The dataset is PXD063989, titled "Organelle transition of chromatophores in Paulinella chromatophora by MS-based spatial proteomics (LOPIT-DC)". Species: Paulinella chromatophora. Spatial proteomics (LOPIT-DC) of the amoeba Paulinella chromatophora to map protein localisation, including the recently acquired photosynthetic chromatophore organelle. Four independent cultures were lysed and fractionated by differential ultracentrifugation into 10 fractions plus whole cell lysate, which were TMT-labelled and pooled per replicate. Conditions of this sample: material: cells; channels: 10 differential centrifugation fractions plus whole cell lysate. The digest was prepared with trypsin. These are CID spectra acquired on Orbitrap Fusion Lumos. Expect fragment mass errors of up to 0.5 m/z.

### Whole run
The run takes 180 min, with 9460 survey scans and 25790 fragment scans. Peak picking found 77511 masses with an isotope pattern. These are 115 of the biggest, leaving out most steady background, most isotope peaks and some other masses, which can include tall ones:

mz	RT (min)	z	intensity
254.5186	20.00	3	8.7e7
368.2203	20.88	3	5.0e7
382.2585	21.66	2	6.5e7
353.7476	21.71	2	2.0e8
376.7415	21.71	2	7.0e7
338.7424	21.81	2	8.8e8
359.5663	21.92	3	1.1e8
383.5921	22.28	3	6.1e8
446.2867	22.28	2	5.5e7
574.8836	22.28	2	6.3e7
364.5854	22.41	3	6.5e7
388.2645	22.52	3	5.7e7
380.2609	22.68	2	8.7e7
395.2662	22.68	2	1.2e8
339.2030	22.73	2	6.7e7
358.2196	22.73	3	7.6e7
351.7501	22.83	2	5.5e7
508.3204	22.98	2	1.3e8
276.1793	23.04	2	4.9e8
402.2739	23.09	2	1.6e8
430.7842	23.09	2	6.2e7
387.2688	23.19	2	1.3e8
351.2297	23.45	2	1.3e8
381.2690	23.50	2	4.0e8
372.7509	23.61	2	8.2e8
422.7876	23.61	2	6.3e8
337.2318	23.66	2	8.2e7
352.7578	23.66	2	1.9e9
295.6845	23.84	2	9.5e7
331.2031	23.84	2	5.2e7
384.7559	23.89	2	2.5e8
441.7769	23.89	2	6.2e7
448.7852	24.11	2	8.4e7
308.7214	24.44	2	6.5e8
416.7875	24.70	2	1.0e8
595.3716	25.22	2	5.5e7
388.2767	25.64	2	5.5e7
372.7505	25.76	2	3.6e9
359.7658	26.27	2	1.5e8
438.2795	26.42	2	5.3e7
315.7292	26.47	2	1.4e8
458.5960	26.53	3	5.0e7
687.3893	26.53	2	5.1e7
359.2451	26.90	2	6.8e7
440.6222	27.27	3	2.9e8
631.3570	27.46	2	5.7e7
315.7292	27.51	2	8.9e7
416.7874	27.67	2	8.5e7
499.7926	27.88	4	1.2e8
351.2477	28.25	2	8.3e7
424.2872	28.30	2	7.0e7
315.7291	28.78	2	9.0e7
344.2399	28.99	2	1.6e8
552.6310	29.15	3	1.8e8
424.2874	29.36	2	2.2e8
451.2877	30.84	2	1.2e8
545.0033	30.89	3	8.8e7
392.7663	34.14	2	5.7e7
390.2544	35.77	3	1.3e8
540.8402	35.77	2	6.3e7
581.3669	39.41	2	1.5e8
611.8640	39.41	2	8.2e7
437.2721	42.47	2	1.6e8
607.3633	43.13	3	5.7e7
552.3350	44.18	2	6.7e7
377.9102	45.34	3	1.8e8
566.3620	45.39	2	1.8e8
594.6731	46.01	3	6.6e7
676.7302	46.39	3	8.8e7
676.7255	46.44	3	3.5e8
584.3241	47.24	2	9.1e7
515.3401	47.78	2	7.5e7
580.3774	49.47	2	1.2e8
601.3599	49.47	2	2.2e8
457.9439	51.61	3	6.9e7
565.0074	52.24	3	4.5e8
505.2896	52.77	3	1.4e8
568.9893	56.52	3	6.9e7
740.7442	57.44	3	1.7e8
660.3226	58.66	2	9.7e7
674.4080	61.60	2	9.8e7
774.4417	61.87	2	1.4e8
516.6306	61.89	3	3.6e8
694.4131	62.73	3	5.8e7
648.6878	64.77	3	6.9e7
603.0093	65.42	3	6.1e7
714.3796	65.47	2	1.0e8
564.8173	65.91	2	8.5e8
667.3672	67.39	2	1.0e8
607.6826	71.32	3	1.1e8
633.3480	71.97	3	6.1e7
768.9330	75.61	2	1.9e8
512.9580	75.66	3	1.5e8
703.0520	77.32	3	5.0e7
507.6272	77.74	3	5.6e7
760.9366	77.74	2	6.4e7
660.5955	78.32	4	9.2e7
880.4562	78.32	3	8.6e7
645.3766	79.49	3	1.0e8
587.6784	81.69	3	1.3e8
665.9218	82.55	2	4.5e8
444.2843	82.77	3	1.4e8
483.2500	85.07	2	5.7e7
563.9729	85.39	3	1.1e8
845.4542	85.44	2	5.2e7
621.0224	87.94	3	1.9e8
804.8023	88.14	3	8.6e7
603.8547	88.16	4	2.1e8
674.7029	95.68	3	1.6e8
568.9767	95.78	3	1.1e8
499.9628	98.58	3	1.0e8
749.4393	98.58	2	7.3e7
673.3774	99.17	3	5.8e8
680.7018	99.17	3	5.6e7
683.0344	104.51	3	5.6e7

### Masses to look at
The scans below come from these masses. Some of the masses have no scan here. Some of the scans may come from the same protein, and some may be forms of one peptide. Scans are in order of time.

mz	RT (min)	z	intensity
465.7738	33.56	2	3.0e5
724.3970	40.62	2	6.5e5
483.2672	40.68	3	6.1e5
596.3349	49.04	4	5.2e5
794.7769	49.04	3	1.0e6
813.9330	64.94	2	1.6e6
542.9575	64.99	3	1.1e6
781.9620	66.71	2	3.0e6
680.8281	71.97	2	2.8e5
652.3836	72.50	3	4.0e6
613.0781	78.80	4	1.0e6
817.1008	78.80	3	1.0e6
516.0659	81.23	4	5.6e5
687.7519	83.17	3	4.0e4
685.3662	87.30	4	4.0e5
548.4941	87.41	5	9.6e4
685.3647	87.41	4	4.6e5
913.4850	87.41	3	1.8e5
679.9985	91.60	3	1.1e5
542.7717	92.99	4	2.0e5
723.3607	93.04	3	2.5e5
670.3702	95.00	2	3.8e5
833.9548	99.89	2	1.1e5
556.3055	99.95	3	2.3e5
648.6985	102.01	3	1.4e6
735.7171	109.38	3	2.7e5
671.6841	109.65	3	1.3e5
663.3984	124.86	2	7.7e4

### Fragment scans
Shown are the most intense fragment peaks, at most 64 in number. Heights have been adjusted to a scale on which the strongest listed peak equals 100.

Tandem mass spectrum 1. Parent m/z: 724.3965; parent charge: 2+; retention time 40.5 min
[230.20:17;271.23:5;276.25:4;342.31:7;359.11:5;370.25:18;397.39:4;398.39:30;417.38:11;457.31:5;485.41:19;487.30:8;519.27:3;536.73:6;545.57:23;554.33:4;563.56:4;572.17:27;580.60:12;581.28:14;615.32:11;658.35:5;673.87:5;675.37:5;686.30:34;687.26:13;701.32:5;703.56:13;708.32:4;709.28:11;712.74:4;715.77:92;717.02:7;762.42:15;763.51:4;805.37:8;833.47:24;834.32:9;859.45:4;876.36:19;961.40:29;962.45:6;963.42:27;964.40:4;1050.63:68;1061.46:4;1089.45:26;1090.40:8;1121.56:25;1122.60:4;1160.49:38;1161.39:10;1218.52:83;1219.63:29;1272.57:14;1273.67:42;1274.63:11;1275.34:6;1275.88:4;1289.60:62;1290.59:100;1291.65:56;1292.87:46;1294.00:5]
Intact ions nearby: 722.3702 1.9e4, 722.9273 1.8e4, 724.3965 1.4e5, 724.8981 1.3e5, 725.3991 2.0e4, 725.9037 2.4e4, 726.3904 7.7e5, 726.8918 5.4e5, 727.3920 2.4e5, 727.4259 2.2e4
Possible peptides:
1. (+229.16)-PASSNFQQAIR (confident)
Peak assignments:
m/z 271.23: y2-NH3
m/z 342.31: y3-NH3
m/z 359.11: y3
m/z 370.25: a2
m/z 398.39: b2
m/z 457.31: a3
m/z 485.41: b3
m/z 487.30: y4
m/z 554.33: b4-H2O
m/z 572.17: b4
m/z 615.32: y5
m/z 658.35: a5
m/z 686.30: b5
m/z 687.26: b5 M+1
m/z 715.77: prec-H2O^2
m/z 762.42: y6
m/z 763.51: y6 M+1
m/z 805.37: a6
m/z 833.47: b6
m/z 834.32: b6 M+1
m/z 859.45: y7-NH3
m/z 876.36: y7
m/z 961.40: b7
m/z 962.45: b7 M+1
m/z 963.42: y8
m/z 964.40: y8 M+1
m/z 1050.63: y9
m/z 1061.46: a8
m/z 1089.45: b8
m/z 1090.40: b8 M+1
m/z 1121.56: y10
m/z 1122.60: y10 M+1
m/z 1160.49: b9
m/z 1161.39: b9 M+1
m/z 1273.67: b10
m/z 1274.63: b10 M+1

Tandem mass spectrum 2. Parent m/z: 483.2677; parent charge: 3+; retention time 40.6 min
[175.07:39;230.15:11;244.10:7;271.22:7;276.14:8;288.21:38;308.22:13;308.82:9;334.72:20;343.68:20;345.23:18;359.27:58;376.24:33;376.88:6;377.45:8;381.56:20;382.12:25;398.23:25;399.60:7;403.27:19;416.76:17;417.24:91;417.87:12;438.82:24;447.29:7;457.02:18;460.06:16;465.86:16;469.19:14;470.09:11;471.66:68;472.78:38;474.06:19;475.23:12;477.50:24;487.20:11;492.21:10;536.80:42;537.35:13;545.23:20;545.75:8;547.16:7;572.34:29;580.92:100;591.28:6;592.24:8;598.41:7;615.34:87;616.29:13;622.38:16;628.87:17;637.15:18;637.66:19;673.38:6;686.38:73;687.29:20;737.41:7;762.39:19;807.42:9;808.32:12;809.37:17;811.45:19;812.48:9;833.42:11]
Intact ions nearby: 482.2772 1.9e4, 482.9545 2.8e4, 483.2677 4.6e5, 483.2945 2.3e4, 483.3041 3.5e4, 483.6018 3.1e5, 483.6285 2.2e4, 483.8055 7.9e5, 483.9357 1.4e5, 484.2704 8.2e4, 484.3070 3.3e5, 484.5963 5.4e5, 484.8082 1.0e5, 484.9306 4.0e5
The same neutral mass as scan 1, in a different charge state and at about the same time. Recurring here: scan 1's b2, b4, b5, b6, y3, y4, y5 and y6.
Possible peptides:
1. (+229.16)-PASSNFQQAIR (confident)
Peak assignments:
m/z 175.07: y1
m/z 244.10: y4^2
m/z 271.22: y2-NH3
m/z 288.21: y2
m/z 308.22: y5^2
m/z 334.72: b5-H2O^2
m/z 343.68: b5^2
m/z 359.27: y3
m/z 398.23: b2
m/z 417.24: b6^2
m/z 438.82: y7^2
m/z 477.50: prec-H2O^3
m/z 487.20: y4
m/z 545.23: b8^2
m/z 572.34: b4
m/z 580.92: b9^2
m/z 598.41: y5-NH3
m/z 615.34: y5
m/z 616.29: y5 M+1
m/z 686.38: b5
m/z 687.29: b5 M+1
m/z 762.39: y6
m/z 833.42: b6

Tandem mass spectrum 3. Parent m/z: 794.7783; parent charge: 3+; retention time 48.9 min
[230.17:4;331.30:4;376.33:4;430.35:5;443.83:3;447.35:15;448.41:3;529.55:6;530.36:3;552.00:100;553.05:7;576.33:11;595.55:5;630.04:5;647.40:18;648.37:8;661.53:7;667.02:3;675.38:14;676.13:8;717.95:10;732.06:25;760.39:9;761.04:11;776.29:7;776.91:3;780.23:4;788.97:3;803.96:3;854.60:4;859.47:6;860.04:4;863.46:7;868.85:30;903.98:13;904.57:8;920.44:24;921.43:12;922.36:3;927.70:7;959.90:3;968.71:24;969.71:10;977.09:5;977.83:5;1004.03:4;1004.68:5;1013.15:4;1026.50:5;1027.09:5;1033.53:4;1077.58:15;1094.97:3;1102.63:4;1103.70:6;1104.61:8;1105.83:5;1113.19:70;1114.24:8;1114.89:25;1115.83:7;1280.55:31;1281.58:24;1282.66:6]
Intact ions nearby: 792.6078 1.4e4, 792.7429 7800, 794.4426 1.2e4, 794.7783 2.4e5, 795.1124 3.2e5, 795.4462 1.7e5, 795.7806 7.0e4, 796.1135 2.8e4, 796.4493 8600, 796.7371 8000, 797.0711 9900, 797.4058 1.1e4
Possible peptides:
1. (+229.16)-TVVK(+229.16)TDSC(+57.02)IGSEAEAK(+229.16) (confident)
Peak assignments:
m/z 331.30: b1
m/z 376.33: y1
m/z 443.83: b4^2
m/z 447.35: y2
m/z 448.41: y2 M+1
m/z 552.00: b6^2
m/z 576.33: y3
m/z 647.40: y4
m/z 648.37: y4 M+1
m/z 675.38: b8^2
m/z 732.06: b9^2
m/z 760.39: b10^2
m/z 803.96: b11^2
m/z 859.47: b12-H2O^2
m/z 863.46: y6
m/z 868.85: b12^2
m/z 903.98: b13^2
m/z 920.44: y7
m/z 921.43: y7 M+1
m/z 927.70: y13^2
m/z 968.71: b14^2
m/z 977.09: y14^2
m/z 1004.03: b15^2
m/z 1026.50: y15^2
m/z 1033.53: y8
m/z 1102.63: b6
m/z 1280.55: y10
m/z 1281.58: y10 M+1

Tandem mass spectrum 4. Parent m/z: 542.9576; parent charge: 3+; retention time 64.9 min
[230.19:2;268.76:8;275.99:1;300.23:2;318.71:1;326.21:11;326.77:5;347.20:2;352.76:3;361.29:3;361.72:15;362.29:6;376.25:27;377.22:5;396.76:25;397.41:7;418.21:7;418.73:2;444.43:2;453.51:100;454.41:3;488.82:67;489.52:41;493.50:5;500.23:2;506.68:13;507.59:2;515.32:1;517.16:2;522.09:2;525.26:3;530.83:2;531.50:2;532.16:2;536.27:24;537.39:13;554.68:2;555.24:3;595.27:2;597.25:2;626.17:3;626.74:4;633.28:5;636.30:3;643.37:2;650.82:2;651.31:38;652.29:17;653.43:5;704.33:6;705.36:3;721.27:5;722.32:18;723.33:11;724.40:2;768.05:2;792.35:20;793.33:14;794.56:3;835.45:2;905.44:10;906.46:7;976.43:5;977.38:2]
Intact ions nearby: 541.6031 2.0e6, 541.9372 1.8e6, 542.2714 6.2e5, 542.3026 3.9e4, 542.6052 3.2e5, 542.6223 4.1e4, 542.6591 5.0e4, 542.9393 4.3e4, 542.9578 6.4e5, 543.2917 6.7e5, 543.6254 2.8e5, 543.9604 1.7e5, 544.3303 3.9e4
Possible peptides:
1. (+229.16)-SFQEALADC(+57.02)K(+229.16) (confident)
Peak assignments:
m/z 268.76: y2^2
m/z 326.21: y3^2
m/z 361.72: y4^2
m/z 376.25: y1
m/z 377.22: y1 M+1
m/z 396.76: b5^2
m/z 418.21: y5^2
m/z 453.51: b6^2 or y6^2
m/z 488.82: b7^2
m/z 536.27: y2
m/z 633.28: y3-H2O
m/z 651.31: y3
m/z 652.29: y3 M+1
m/z 721.27: b4
m/z 722.32: y4
m/z 723.33: y4 M+1
m/z 792.35: b5
m/z 835.45: y5
m/z 905.44: b6
m/z 976.43: b7
m/z 977.38: b7 M+1

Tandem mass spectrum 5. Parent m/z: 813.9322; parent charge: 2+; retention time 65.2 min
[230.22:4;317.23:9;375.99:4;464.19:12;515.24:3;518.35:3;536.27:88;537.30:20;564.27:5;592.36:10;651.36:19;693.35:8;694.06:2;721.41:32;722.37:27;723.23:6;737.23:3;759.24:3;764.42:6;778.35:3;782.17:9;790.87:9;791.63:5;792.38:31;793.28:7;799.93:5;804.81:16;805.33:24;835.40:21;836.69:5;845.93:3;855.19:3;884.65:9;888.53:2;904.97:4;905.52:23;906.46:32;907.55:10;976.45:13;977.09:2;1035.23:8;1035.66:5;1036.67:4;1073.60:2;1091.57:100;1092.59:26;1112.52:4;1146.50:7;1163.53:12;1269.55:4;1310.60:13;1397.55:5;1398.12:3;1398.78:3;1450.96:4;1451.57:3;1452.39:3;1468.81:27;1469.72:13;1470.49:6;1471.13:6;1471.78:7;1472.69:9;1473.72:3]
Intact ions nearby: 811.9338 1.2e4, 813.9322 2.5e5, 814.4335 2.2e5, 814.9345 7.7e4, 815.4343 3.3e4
Same neutral mass as scan 4, in a different charge state and at about the same time. Shared peaks include scan 4's b4, b5, b6, b7, y2, y3, y4 and y5.
Possible peptides:
1. (+229.16)-SFQEALADC(+57.02)K(+229.16) (confident)
Peak assignments:
m/z 317.23: b1
m/z 464.19: b2
m/z 536.27: y2
m/z 537.30: y2 M+1
m/z 564.27: a3
m/z 592.36: b3
m/z 651.36: y3
m/z 693.35: a4
m/z 721.41: b4
m/z 722.37: y4
m/z 723.23: y4 M+1
m/z 764.42: a5
m/z 792.38: b5
m/z 793.28: b5 M+1
m/z 804.81: prec-H2O^2
m/z 835.40: y5
m/z 905.52: b6
m/z 906.46: y6
m/z 907.55: y6 M+1
m/z 976.45: b7
m/z 1073.60: b8-H2O
m/z 1091.57: b8
m/z 1092.59: b8 M+1
m/z 1146.50: y8-NH3
m/z 1163.53: y8
m/z 1310.60: y9

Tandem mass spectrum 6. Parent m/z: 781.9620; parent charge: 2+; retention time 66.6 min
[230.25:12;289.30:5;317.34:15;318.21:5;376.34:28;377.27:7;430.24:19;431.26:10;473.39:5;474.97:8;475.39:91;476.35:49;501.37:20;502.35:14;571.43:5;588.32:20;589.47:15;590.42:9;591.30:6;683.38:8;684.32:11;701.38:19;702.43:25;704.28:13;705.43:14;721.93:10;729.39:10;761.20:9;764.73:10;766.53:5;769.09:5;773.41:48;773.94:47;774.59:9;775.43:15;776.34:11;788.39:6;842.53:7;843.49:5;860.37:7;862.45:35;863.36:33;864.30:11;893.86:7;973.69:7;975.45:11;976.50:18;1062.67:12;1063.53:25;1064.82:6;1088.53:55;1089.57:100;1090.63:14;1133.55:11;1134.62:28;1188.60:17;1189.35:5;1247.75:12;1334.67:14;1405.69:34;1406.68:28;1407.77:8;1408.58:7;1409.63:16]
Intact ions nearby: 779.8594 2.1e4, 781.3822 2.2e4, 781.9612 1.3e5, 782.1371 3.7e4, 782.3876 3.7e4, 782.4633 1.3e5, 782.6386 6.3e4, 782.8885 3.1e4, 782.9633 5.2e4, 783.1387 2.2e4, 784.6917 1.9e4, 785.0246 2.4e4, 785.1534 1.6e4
Possible peptides:
1. (+229.16)-SLASLSANDVK(+229.16) (confident)
Peak assignments:
m/z 289.30: a1
m/z 317.34: b1
m/z 376.34: y1
m/z 377.27: y1 M+1
m/z 430.24: b2
m/z 473.39: a3
m/z 475.39: y2
m/z 501.37: b3
m/z 588.32: b4
m/z 683.38: b5-H2O
m/z 701.38: b5
m/z 704.28: y4
m/z 773.41: prec-H2O^2
m/z 773.94: prec-NH3^2
m/z 775.43: y5
m/z 788.39: b6
m/z 842.53: b7-NH3
m/z 843.49: b7-NH3 M+1
m/z 862.45: y6
m/z 973.69: b8
m/z 975.45: y7
m/z 1062.67: y8
m/z 1088.53: b9
m/z 1133.55: y9

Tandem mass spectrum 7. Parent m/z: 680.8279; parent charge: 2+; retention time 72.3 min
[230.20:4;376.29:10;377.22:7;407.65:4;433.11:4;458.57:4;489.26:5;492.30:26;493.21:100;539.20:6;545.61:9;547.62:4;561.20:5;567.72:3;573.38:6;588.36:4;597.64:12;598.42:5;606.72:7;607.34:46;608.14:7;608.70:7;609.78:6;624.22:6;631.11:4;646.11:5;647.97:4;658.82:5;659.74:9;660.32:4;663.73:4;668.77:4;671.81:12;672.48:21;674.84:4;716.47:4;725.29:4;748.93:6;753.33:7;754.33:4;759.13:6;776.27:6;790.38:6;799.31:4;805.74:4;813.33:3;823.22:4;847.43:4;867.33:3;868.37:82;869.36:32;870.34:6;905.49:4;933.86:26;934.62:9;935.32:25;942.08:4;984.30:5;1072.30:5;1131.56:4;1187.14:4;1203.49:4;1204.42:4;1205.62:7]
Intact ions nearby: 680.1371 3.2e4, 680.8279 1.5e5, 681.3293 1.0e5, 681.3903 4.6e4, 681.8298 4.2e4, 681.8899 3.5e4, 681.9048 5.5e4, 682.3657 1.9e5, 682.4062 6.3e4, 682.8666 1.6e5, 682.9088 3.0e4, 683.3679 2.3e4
Possible peptides: not identified

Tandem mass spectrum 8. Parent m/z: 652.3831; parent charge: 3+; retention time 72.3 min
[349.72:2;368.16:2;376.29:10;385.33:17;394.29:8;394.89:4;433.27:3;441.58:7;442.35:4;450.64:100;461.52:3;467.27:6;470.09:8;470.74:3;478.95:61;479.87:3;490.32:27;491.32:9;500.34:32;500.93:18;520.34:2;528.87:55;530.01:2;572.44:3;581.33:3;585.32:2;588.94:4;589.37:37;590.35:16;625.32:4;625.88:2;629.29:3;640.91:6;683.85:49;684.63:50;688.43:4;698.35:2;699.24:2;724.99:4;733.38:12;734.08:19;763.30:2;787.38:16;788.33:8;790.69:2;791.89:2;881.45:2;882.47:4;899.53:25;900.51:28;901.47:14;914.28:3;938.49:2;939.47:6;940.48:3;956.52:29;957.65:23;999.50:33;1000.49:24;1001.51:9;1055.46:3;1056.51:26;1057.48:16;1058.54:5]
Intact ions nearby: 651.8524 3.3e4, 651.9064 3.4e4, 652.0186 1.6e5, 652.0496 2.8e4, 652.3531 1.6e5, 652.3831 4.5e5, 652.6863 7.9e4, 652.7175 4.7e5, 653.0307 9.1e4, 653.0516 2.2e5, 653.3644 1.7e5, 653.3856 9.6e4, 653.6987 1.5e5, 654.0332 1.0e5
Possible peptides:
1. (+229.16)-EAQASALVGPNVVNK(+229.16) (confident)
Peak assignments:
m/z 376.29: y1
m/z 394.29: b6^2
m/z 450.64: b7^2
m/z 478.95: y7^2
m/z 490.32: y2
m/z 491.32: y2 M+1
m/z 500.34: b8^2
m/z 589.37: y3
m/z 590.35: y3 M+1
m/z 629.29: b4
m/z 683.85: b12^2
m/z 688.43: y4
m/z 698.35: b5-H2O
m/z 733.38: b13^2
m/z 787.38: b6
m/z 788.33: b6 M+1
m/z 899.53: y6
m/z 900.51: b7
m/z 901.47: b7 M+1
m/z 956.52: y7
m/z 999.50: b8
m/z 1000.49: b8 M+1
m/z 1056.51: b9
m/z 1057.48: b9 M+1

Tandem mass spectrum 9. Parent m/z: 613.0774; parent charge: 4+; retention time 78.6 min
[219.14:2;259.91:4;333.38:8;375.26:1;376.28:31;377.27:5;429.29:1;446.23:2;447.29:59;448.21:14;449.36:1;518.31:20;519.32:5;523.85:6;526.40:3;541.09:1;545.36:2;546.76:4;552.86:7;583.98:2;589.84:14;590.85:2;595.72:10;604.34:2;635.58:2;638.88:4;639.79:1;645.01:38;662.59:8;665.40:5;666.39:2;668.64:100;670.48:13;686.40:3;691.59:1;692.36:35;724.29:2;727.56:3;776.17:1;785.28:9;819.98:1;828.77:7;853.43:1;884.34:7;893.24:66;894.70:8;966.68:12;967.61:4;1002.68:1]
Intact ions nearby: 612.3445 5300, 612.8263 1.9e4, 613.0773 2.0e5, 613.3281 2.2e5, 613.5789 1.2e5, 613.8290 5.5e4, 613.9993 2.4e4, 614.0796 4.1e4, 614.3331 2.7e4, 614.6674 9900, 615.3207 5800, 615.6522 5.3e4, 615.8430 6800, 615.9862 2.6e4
Possible peptides:
1. (+229.16)-FFAEEEK(+229.16)NDSEFAAK(+229.16) (confident)
Peak assignments:
m/z 259.91: y3^2
m/z 333.38: y4^2
m/z 376.28: y1
m/z 377.27: b1
m/z 447.29: y2
m/z 448.21: y2 M+1
m/z 518.31: y3
m/z 519.32: y3 M+1
m/z 546.76: y8-H2O^2
m/z 665.40: y4
m/z 666.39: y4 M+1
m/z 670.48: b7^2
m/z 727.56: b8^2
m/z 785.28: b9^2
m/z 853.43: b5
m/z 893.24: b11^2
m/z 966.68: b12^2

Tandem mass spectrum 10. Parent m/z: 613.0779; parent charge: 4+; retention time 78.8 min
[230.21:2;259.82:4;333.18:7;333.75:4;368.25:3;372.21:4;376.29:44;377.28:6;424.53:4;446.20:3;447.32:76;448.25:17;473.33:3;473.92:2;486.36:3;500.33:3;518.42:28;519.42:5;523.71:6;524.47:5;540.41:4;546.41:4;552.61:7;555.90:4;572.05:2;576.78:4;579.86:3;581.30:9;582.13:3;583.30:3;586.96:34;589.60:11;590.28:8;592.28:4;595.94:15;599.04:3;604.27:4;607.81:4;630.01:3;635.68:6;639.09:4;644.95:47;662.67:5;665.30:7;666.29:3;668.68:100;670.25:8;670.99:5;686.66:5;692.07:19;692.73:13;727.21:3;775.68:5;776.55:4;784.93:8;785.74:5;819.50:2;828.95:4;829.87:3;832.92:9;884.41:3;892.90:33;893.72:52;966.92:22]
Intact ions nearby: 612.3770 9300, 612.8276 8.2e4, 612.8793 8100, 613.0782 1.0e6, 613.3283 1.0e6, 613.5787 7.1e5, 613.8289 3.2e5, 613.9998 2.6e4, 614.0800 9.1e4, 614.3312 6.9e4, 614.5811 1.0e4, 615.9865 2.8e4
Same precursor as scan 9 and at about the same time. The peaks in common include that scan's b7^2, b9^2, b11^2, b12^2, y1, y2 and y3.
Possible peptides:
1. (+229.16)-FFAEEEK(+229.16)NDSEFAAK(+229.16) (confident)
Peak assignments:
m/z 376.29: y1
m/z 447.32: y2
m/z 448.25: y2 M+1
m/z 500.33: y3-H2O
m/z 518.42: y3
m/z 519.42: y3 M+1
m/z 555.90: y8^2
m/z 670.25: b7^2
m/z 692.07: y14^3
m/z 784.93: b9^2
m/z 892.90: b11^2
m/z 966.92: b12^2

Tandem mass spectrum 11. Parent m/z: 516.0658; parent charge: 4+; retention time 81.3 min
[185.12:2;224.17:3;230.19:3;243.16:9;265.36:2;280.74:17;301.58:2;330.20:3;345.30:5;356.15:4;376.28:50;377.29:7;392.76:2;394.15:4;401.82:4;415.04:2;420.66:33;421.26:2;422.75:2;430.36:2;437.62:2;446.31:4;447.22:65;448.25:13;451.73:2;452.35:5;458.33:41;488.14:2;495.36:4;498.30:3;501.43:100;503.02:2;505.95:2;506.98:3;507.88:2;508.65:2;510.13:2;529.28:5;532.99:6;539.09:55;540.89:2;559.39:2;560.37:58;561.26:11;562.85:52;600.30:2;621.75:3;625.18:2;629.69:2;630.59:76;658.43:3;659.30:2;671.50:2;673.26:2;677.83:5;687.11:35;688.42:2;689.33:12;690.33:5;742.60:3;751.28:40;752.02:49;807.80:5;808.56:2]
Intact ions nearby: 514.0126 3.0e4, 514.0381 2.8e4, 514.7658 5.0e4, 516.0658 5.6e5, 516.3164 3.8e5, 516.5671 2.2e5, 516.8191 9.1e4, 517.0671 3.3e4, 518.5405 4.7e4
Possible peptides:
1. (+229.16)-SLVEEDK(+229.16)LELAK(+229.16) (confident)
Peak assignments:
m/z 280.74: y3^2
m/z 376.28: y1
m/z 377.29: y1 M+1
m/z 447.22: y2
m/z 448.25: y2 M+1
m/z 451.73: b6^2
m/z 501.43: a3
m/z 529.28: b3
m/z 560.37: y3
m/z 561.26: y3 M+1
m/z 630.59: b7^2
m/z 658.43: b4
m/z 687.11: b8^2
m/z 689.33: y4
m/z 690.33: y4 M+1
m/z 751.28: b9^2

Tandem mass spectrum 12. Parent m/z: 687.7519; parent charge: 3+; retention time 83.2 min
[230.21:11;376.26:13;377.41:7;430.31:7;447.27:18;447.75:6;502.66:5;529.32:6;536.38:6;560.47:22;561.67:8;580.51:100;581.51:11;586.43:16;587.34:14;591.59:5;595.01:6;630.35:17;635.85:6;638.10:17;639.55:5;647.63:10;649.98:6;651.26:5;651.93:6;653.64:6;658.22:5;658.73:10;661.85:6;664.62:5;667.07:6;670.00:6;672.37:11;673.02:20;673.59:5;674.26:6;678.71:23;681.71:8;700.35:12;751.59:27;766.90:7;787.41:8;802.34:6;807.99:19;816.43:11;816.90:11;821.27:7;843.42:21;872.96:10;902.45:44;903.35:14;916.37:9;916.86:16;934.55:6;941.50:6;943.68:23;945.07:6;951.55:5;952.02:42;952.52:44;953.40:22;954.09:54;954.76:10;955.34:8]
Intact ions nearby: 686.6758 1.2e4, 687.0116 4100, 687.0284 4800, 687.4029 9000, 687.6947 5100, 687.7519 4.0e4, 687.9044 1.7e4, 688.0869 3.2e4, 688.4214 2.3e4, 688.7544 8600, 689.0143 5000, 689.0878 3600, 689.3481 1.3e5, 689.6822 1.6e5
Same neutral mass as scan 11, at another charge, but 2 min later. The peaks in common include that scan's b3, b9^2, y1, y2 and y3.
Possible peptides:
1. (+229.16)-SLVEEDK(+229.16)LELAK(+229.16) (confident)
Peak assignments:
m/z 376.26: y1
m/z 447.27: y2
m/z 529.32: b3
m/z 560.47: y3
m/z 580.51: y6^2
m/z 630.35: b7^2 or a4
m/z 638.10: y7^2
m/z 672.37: y4-NH3
m/z 751.59: b9^2
m/z 766.90: y9^2
m/z 787.41: b5
m/z 816.90: y10^2
m/z 843.42: b11^2
m/z 872.96: y11^2
m/z 902.45: b6
m/z 903.35: b6 M+1

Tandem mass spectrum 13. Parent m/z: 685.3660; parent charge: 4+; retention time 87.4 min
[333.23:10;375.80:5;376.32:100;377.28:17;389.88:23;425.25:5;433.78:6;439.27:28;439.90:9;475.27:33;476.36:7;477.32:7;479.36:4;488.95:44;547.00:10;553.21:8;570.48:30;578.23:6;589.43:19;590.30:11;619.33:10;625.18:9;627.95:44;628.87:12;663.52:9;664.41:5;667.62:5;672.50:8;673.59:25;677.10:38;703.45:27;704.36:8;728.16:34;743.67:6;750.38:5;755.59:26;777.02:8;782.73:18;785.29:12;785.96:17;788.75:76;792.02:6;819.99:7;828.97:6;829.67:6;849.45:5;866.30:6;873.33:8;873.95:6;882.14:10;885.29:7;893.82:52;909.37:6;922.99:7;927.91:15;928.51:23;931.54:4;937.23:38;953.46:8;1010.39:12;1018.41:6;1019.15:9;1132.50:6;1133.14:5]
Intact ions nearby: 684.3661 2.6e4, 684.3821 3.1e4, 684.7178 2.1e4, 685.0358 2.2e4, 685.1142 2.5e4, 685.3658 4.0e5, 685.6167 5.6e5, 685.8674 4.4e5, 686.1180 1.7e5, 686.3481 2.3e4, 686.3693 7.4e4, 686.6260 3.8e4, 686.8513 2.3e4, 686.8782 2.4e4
Possible peptides:
1. (+229.16)-GAHGIIVVYDVTDSESYNNVK(+229.16) (confident)
Peak assignments:
m/z 333.23: b5^2
m/z 376.32: y1
m/z 377.28: y1 M+1
m/z 389.88: b6^2
m/z 433.78: y5^2
m/z 439.27: b7^2
m/z 475.27: y2
m/z 476.36: y2 M+1
m/z 488.95: b8^2
m/z 570.48: b9^2
m/z 589.43: y3
m/z 627.95: b10^2
m/z 677.10: b11^2
m/z 703.45: y4
m/z 704.36: y4 M+1
m/z 728.16: b12^2
m/z 785.29: b13^2
m/z 828.97: b14^2
m/z 882.14: y13^2
m/z 893.82: b15^2
m/z 927.91: b16-H2O^2
m/z 931.54: y14^2
m/z 937.23: b16^2
m/z 953.46: y6
m/z 1132.50: b19^2

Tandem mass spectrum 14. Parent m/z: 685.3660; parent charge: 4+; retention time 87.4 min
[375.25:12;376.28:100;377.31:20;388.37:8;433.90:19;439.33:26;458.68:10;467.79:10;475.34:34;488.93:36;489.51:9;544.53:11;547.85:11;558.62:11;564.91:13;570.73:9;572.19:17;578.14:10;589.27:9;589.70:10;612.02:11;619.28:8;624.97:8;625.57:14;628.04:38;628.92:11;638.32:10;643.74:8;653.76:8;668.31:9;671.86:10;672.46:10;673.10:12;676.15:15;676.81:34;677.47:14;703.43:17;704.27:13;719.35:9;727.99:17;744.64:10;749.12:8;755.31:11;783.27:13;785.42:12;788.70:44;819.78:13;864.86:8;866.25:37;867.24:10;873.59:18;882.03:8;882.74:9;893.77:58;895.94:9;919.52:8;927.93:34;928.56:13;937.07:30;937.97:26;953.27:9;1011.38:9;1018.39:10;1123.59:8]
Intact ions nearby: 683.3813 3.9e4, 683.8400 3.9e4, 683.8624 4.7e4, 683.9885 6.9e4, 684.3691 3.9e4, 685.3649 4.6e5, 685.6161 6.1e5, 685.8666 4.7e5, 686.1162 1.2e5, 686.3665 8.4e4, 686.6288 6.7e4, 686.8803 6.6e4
Same precursor as scan 13 and at about the same time. The peaks in common include that scan's b15^2, b16^2, y1, y2, y3, y4, y5^2 and y13^2.
Possible peptides:
1. (+229.16)-GAHGIIVVYDVTDSESYNNVK(+229.16) (confident)
Peak assignments:
m/z 376.28: y1
m/z 377.31: y1 M+1
m/z 433.90: y5^2
m/z 439.33: b7^2
m/z 475.34: y2
m/z 488.93: b8^2
m/z 589.27: y3
m/z 628.04: b10^2
m/z 677.47: b11^2
m/z 703.43: y4
m/z 727.99: b12^2
m/z 785.42: b13^2
m/z 866.25: y5
m/z 867.24: y5 M+1
m/z 882.03: y13^2
m/z 893.77: b15^2
m/z 927.93: b16-H2O^2
m/z 937.07: b16^2
m/z 1123.59: b19-H2O^2

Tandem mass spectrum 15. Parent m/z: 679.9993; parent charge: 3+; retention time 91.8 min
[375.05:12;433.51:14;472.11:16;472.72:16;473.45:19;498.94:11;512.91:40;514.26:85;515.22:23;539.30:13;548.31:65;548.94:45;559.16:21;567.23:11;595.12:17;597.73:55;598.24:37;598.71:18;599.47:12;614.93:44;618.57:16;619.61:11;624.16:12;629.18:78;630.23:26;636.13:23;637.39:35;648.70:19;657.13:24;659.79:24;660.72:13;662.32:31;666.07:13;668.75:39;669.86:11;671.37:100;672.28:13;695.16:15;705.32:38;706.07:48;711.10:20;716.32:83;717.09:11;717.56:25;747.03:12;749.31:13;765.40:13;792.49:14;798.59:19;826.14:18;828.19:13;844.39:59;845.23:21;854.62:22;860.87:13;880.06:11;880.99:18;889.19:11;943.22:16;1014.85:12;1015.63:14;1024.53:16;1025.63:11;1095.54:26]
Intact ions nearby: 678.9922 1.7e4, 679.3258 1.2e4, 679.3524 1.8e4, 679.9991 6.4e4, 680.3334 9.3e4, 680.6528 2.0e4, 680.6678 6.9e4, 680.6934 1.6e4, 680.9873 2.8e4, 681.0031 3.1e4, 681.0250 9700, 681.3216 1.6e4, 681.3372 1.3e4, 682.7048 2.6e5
Possible peptides:
1. M(+15.99)NAFGVQFLAVQSDPNQR (confident)
Peak assignments:
m/z 512.91: b9^2
m/z 514.26: y4
m/z 515.22: y4 M+1
m/z 548.31: b10^2
m/z 597.73: b11^2
m/z 629.18: y5
m/z 630.23: y5 M+1
m/z 662.32: b12^2
m/z 705.32: b13^2
m/z 716.32: y6
m/z 844.39: y7
m/z 845.23: y7 M+1
m/z 889.19: y16^2
m/z 1024.53: b9
m/z 1025.63: b9 M+1
m/z 1095.54: b10

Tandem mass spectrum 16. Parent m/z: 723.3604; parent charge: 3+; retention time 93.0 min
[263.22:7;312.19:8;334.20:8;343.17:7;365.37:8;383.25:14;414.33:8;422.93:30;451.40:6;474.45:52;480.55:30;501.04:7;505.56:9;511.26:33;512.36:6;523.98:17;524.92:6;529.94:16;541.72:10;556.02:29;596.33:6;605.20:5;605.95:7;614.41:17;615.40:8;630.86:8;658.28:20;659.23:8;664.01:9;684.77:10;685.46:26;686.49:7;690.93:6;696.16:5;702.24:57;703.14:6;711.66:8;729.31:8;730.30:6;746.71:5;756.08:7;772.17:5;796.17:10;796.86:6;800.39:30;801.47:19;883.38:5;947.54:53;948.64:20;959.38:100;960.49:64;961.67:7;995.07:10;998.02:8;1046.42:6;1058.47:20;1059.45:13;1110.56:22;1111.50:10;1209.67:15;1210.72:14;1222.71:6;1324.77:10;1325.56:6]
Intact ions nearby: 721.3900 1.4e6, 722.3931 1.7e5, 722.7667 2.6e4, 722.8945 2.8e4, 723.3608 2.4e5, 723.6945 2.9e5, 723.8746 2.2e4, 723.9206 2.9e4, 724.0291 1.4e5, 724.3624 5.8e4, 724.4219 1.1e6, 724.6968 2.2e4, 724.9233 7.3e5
Possible peptides:
1. (+229.16)-LASLADM(+15.99)YVN(+0.98)DAFGAAHR (probable)
Peak assignments:
m/z 312.19: y2
m/z 343.17: b1
m/z 383.25: y3
m/z 414.33: b2
m/z 422.93: y8^2
m/z 474.45: b7^2
m/z 480.55: y9^2
m/z 511.26: y5
m/z 512.36: y5 M+1
m/z 529.94: y10^2
m/z 556.02: b8^2
m/z 614.41: b4
m/z 615.40: b4 M+1
m/z 658.28: y6
m/z 659.23: y6 M+1
m/z 684.77: y12^2
m/z 685.46: b5
m/z 686.49: b5 M+1
m/z 729.31: y7
m/z 756.08: b12^2
m/z 800.39: b6
m/z 801.47: b6 M+1
m/z 947.54: b7
m/z 948.64: b7 M+1
m/z 959.38: y9
m/z 960.49: y9 M+1
m/z 1058.47: y10
m/z 1059.45: y10 M+1
m/z 1110.56: b8
m/z 1111.50: b8 M+1
m/z 1209.67: b9
m/z 1210.72: b9 M+1
m/z 1324.77: b10

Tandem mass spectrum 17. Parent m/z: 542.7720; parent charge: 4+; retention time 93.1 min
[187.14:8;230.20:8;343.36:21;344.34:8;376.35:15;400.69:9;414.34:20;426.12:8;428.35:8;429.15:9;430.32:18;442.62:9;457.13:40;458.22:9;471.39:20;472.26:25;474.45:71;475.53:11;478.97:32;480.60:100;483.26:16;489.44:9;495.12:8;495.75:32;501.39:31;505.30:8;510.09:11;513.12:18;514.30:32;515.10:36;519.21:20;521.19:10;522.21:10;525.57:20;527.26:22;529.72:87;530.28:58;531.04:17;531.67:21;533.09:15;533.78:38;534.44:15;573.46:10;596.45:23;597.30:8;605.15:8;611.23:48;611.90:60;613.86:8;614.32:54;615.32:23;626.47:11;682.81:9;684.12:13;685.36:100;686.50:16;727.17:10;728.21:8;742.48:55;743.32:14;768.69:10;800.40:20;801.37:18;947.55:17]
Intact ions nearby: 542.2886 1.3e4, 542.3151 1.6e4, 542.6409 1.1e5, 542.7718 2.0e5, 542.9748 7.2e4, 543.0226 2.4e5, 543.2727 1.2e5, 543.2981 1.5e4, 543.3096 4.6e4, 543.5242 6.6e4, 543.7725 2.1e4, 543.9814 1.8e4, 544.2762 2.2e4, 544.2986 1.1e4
The same neutral mass as scan 16, in a different charge state and at about the same time. Shared peaks include scan 16's b1, b2, b4, b6, b7, y9^2 and y10^2.
Possible peptides:
1. (+229.16)-LASLADM(+15.99)YVN(+0.98)DAFGAAHR (likely)
Peak assignments:
m/z 343.36: b1
m/z 414.34: b2
m/z 457.13: y12^3
m/z 480.60: y9^2
m/z 483.26: b3-H2O
m/z 501.39: b3
m/z 519.21: y14^3
m/z 529.72: y10^2
m/z 596.45: b4-H2O or b9-H2O^2
m/z 611.23: y11^2
m/z 614.32: b4
m/z 615.32: b4 M+1
m/z 742.48: y13^2
m/z 800.40: b6
m/z 947.55: b7

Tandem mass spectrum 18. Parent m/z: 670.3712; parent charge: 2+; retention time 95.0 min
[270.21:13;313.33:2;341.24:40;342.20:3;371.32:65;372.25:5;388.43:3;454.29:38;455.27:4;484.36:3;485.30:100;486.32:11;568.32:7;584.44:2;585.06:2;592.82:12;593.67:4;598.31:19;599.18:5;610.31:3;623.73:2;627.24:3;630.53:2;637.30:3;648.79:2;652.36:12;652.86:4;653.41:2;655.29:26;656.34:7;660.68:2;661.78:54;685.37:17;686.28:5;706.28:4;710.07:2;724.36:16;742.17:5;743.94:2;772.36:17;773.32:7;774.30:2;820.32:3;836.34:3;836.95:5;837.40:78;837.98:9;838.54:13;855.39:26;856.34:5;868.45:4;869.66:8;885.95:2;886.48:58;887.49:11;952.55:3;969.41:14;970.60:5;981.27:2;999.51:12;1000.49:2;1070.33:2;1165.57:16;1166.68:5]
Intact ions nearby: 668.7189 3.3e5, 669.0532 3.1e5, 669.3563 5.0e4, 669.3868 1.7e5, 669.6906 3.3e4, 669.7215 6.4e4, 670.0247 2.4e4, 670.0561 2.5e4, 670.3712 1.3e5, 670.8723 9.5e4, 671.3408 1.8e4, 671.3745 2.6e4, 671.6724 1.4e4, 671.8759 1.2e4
Possible peptides:
1. (+42.01)-INAINSSINPVR (confident)
Peak assignments:
m/z 270.21: b2
m/z 341.24: b3
m/z 371.32: y3
m/z 372.25: y3 M+1
m/z 454.29: b4
m/z 455.27: b4 M+1
m/z 485.30: y4
m/z 486.32: y4 M+1
m/z 568.32: b5
m/z 592.82: y11^2
m/z 598.31: y5
m/z 599.18: y5 M+1
m/z 637.30: b6-H2O
m/z 655.29: b6
m/z 656.34: b6 M+1
m/z 661.78: prec-H2O^2
m/z 685.37: y6
m/z 686.28: y6 M+1
m/z 724.36: b7-H2O
m/z 772.36: y7
m/z 773.32: y7 M+1
m/z 837.40: b8-H2O
m/z 855.39: b8
m/z 856.34: b8 M+1
m/z 868.45: y8-H2O
m/z 886.48: y8
m/z 887.49: y8 M+1
m/z 969.41: b9
m/z 970.60: b9 M+1
m/z 999.51: y9
m/z 1000.49: y9 M+1
m/z 1165.57: b11

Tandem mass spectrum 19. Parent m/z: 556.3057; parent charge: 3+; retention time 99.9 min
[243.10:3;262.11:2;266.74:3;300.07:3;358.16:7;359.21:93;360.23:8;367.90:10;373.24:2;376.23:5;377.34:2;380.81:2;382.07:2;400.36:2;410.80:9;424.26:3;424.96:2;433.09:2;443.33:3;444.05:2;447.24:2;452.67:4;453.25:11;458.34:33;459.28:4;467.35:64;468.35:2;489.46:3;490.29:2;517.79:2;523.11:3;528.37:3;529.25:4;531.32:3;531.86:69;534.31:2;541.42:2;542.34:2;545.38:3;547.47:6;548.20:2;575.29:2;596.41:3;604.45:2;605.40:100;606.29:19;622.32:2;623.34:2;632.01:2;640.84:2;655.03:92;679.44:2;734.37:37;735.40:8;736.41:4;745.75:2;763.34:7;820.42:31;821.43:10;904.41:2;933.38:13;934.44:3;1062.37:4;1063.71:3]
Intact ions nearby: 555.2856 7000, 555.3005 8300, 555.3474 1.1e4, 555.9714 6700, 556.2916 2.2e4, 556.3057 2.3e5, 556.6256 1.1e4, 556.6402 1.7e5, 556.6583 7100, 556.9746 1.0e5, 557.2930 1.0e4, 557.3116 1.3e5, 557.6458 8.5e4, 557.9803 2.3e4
Possible peptides:
1. (+229.16)-AVESFGIEFVPSR (confident)
Peak assignments:
m/z 262.11: y2
m/z 359.21: y3
m/z 360.23: y3 M+1
m/z 367.90: y6^2
m/z 410.80: b6^2
m/z 424.26: y7^2
m/z 452.67: y8^2
m/z 458.34: y4
m/z 459.28: y4 M+1
m/z 467.35: b7^2
m/z 529.25: b3
m/z 531.86: b8^2
m/z 605.40: y5 or b9^2
m/z 655.03: b10^2
m/z 734.37: y6
m/z 735.40: y6 M+1
m/z 763.34: b5
m/z 820.42: b6
m/z 821.43: b6 M+1
m/z 904.41: y8
m/z 933.38: b7
m/z 934.44: b7 M+1

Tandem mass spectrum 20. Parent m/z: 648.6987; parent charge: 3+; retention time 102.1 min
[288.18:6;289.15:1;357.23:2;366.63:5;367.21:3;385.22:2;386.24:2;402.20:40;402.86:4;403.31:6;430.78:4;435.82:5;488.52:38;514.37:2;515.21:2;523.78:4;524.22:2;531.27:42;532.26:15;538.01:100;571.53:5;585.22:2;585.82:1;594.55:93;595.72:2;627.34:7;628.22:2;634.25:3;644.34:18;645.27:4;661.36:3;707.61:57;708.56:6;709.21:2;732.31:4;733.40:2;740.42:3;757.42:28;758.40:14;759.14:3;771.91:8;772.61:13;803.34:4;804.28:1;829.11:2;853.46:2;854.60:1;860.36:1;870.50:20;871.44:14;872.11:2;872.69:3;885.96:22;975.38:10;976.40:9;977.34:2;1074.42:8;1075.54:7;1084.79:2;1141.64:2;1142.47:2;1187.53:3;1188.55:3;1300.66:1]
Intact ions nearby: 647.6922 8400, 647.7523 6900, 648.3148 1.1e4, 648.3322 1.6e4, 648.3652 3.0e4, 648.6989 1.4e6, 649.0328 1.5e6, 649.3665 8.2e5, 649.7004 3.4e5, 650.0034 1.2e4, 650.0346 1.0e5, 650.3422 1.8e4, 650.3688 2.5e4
Possible peptides:
1. (+229.16)-VNAM(+15.99)AAGDVILLENIR (confident)
Peak assignments:
m/z 288.18: y2
m/z 385.22: y3-NH3
m/z 402.20: y3
m/z 435.82: y7^2
m/z 488.52: b8^2
m/z 514.37: b3
m/z 531.27: y4
m/z 532.26: y4 M+1
m/z 538.01: b9^2
m/z 571.53: y10^2
m/z 594.55: b10^2
m/z 627.34: y5-NH3
m/z 628.22: y5-NH3 M+1
m/z 644.34: y5
m/z 645.27: y5 M+1
m/z 661.36: b4
m/z 707.61: b12^2
m/z 732.31: b5
m/z 733.40: b5 M+1
m/z 740.42: y6-NH3
m/z 757.42: y6
m/z 758.40: y6 M+1
m/z 771.91: b13^2
m/z 803.34: b6
m/z 804.28: b6 M+1
m/z 829.11: b14^2
m/z 870.50: y7
m/z 871.44: y7 M+1
m/z 885.96: b15^2
m/z 975.38: b8
m/z 1074.42: b9
m/z 1075.54: b9 M+1
m/z 1141.64: y10
m/z 1187.53: b10
m/z 1300.66: b11

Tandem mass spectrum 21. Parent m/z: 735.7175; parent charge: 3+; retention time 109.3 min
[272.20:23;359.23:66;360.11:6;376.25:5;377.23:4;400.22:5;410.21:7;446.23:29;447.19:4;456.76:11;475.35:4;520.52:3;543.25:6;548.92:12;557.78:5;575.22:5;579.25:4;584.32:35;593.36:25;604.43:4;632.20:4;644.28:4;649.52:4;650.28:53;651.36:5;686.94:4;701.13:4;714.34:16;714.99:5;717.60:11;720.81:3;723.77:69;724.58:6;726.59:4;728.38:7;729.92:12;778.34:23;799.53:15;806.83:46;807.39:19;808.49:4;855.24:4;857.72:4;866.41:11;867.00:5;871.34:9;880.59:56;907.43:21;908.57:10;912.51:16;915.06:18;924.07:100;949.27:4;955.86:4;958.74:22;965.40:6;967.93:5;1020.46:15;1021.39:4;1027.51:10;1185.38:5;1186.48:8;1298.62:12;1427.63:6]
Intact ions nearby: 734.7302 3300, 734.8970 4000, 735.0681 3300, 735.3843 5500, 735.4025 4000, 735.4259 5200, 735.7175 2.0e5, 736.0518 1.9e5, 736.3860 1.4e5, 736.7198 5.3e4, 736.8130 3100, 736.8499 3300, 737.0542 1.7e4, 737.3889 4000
Possible peptides:
1. (+229.16)-EALGQAIDSALEQGFSSPR (confident)
Peak assignments:
m/z 272.20: y2
m/z 359.23: y3 or b1
m/z 446.23: y4
m/z 447.19: y4 M+1
m/z 456.76: b7^2
m/z 543.25: b3
m/z 548.92: b9-H2O^2
m/z 557.78: b9^2
m/z 575.22: y5-H2O
m/z 584.32: b10-H2O^2
m/z 593.36: y5 or b10^2
m/z 650.28: y6
m/z 651.36: y6 M+1
m/z 714.34: b12^2
m/z 728.38: b5
m/z 729.92: prec-H2O^3
m/z 778.34: y7
m/z 799.53: b6
m/z 806.83: b14^2
m/z 880.59: b15^2
m/z 907.43: y8
m/z 908.57: y8 M+1
m/z 912.51: b7
m/z 915.06: b16-H2O^2 or y18-H2O^2
m/z 924.07: y18^2 or b16^2
m/z 958.74: b17-H2O^2
m/z 1020.46: y9
m/z 1021.39: y9 M+1
m/z 1027.51: b8
m/z 1298.62: b11
m/z 1427.63: b12

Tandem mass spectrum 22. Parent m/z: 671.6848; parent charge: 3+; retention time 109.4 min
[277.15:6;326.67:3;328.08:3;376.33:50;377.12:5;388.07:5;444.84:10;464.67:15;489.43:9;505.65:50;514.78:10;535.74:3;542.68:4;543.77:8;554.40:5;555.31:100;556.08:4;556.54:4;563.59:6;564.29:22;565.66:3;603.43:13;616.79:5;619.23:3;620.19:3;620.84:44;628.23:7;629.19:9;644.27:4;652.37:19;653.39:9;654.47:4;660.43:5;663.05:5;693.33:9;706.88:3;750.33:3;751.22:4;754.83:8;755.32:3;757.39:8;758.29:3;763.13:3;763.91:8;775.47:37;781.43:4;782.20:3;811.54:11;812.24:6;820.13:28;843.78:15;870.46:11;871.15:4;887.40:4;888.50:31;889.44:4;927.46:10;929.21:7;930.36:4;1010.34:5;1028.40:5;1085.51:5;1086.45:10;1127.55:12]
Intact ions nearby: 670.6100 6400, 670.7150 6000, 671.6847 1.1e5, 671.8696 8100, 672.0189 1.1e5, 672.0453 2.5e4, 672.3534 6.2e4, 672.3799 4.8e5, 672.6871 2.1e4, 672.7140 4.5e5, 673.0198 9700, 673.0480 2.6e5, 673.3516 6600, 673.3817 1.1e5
Possible peptides:
1. TIIWNGPM(+15.99)GVFEFEK(+229.16) (confident)
Peak assignments:
m/z 376.33: y1
m/z 505.65: y2
m/z 652.37: y3
m/z 653.39: y3 M+1
m/z 693.33: y10^2
m/z 843.78: y12^2

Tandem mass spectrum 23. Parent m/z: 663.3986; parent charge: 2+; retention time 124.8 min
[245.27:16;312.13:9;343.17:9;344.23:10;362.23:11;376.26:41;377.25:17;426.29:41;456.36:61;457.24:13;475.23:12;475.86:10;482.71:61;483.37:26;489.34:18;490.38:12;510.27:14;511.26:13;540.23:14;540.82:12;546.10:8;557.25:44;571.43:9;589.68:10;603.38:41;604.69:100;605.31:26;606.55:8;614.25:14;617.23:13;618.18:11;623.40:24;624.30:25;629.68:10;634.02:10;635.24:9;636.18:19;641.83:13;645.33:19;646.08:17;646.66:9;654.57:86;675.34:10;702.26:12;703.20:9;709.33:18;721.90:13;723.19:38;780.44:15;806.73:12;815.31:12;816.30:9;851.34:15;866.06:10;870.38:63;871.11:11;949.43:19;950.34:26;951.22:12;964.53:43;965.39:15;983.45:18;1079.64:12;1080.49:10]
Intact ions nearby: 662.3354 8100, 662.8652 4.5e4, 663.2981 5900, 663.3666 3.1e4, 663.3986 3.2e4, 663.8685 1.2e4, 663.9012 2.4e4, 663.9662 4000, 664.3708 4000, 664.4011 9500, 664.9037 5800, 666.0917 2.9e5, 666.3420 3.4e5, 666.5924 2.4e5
Possible peptides:
1. (+229.16)-ILPGVAALDEV (probable)
Peak assignments:
m/z 343.17: b1
m/z 362.23: y3
m/z 456.36: b2
m/z 457.24: b2 M+1
m/z 475.23: y4
m/z 546.10: y5
m/z 617.23: y6
m/z 654.57: prec-H2O^2
m/z 709.33: b5
m/z 780.44: b6
m/z 870.38: y9
m/z 964.53: b8
m/z 965.39: b8 M+1
m/z 983.45: y10
m/z 1079.64: b9
m/z 1080.49: b9 M+1

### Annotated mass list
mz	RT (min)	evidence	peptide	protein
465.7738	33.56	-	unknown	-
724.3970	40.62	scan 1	(+229.16)-PASSNFQQAIR	Integral membrane protein, interacts with FtsH (B1X3Q5)
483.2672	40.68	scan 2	(+229.16)-PASSNFQQAIR	Integral membrane protein, interacts with FtsH (B1X3Q5)
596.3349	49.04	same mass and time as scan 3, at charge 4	(+229.16)-TVVK(+229.16)TDSC(+57.02)IGSEAEAK(+229.16)	pgk
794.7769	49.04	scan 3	(+229.16)-TVVK(+229.16)TDSC(+57.02)IGSEAEAK(+229.16)	pgk
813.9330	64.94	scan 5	(+229.16)-SFQEALADC(+57.02)K(+229.16)	pgk
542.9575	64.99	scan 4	(+229.16)-SFQEALADC(+57.02)K(+229.16)	pgk
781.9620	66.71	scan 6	(+229.16)-SLASLSANDVK(+229.16)	pgk
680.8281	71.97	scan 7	unknown	-
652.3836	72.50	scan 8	(+229.16)-EAQASALVGPNVVNK(+229.16)	Integral membrane protein, interacts with FtsH (B1X3Q5)
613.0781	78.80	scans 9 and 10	(+229.16)-FFAEEEK(+229.16)NDSEFAAK(+229.16)	pgk
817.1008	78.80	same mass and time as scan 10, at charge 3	(+229.16)-FFAEEEK(+229.16)NDSEFAAK(+229.16)	pgk
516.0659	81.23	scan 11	(+229.16)-SLVEEDK(+229.16)LELAK(+229.16)	pgk
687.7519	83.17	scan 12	(+229.16)-SLVEEDK(+229.16)LELAK(+229.16)	pgk
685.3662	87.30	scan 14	(+229.16)-GAHGIIVVYDVTDSESYNNVK(+229.16)	Rab1
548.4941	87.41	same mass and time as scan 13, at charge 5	(+229.16)-GAHGIIVVYDVTDSESYNNVK(+229.16)	Rab1
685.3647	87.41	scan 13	(+229.16)-GAHGIIVVYDVTDSESYNNVK(+229.16)	Rab1
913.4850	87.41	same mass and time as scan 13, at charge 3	(+229.16)-GAHGIIVVYDVTDSESYNNVK(+229.16)	Rab1
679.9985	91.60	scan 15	M(+15.99)NAFGVQFLAVQSDPNQR	Uncharacterized protein (B1X5T3)
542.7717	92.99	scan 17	(+229.16)-LASLADM(+15.99)YVN(+0.98)DAFGAAHR (uncertain)	pgk, if the peptide is right
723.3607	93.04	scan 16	(+229.16)-LASLADM(+15.99)YVN(+0.98)DAFGAAHR	pgk
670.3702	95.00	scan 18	(+42.01)-INAINSSINPVR	Uncharacterized protein (B1X5T3)
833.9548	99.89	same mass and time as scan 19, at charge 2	(+229.16)-AVESFGIEFVPSR	Uncharacterized protein (B1X5T3)
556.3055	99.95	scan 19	(+229.16)-AVESFGIEFVPSR	Uncharacterized protein (B1X5T3)
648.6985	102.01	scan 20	(+229.16)-VNAM(+15.99)AAGDVILLENIR	pgk
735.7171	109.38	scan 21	(+229.16)-EALGQAIDSALEQGFSSPR	Uncharacterized protein (B1X5T3)
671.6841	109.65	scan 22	TIIWNGPM(+15.99)GVFEFEK(+229.16)	pgk
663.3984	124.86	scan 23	(+229.16)-ILPGVAALDEV	pgk

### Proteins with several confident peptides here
- Scans 1, 2 and 8: 2 peptides of Integral membrane protein, interacts with FtsH (PCC_0122, B1X3Q5, Paulinella chromatophora). These scans cover residues 2-27 of its 244 residues.
- Scans 3, 4, 5, 6, 9, 10, 11, 12, 16, 20, 22 and 23: 9 peptides of Phosphoglycerate kinase (pgk, B1X4C3, Paulinella chromatophora). These scans cover residues 5-15, 91-155, 241-252, 307-331 and 391-401 of its 401 residues. Scan 17 may belong here too.
- Scans 15, 18, 19 and 21: 4 peptides of Uncharacterized protein (PCC_0893, B1X5T3, Paulinella chromatophora). These scans cover residues 2-13, 75-93, 109-121 and 275-292 of its 306 residues.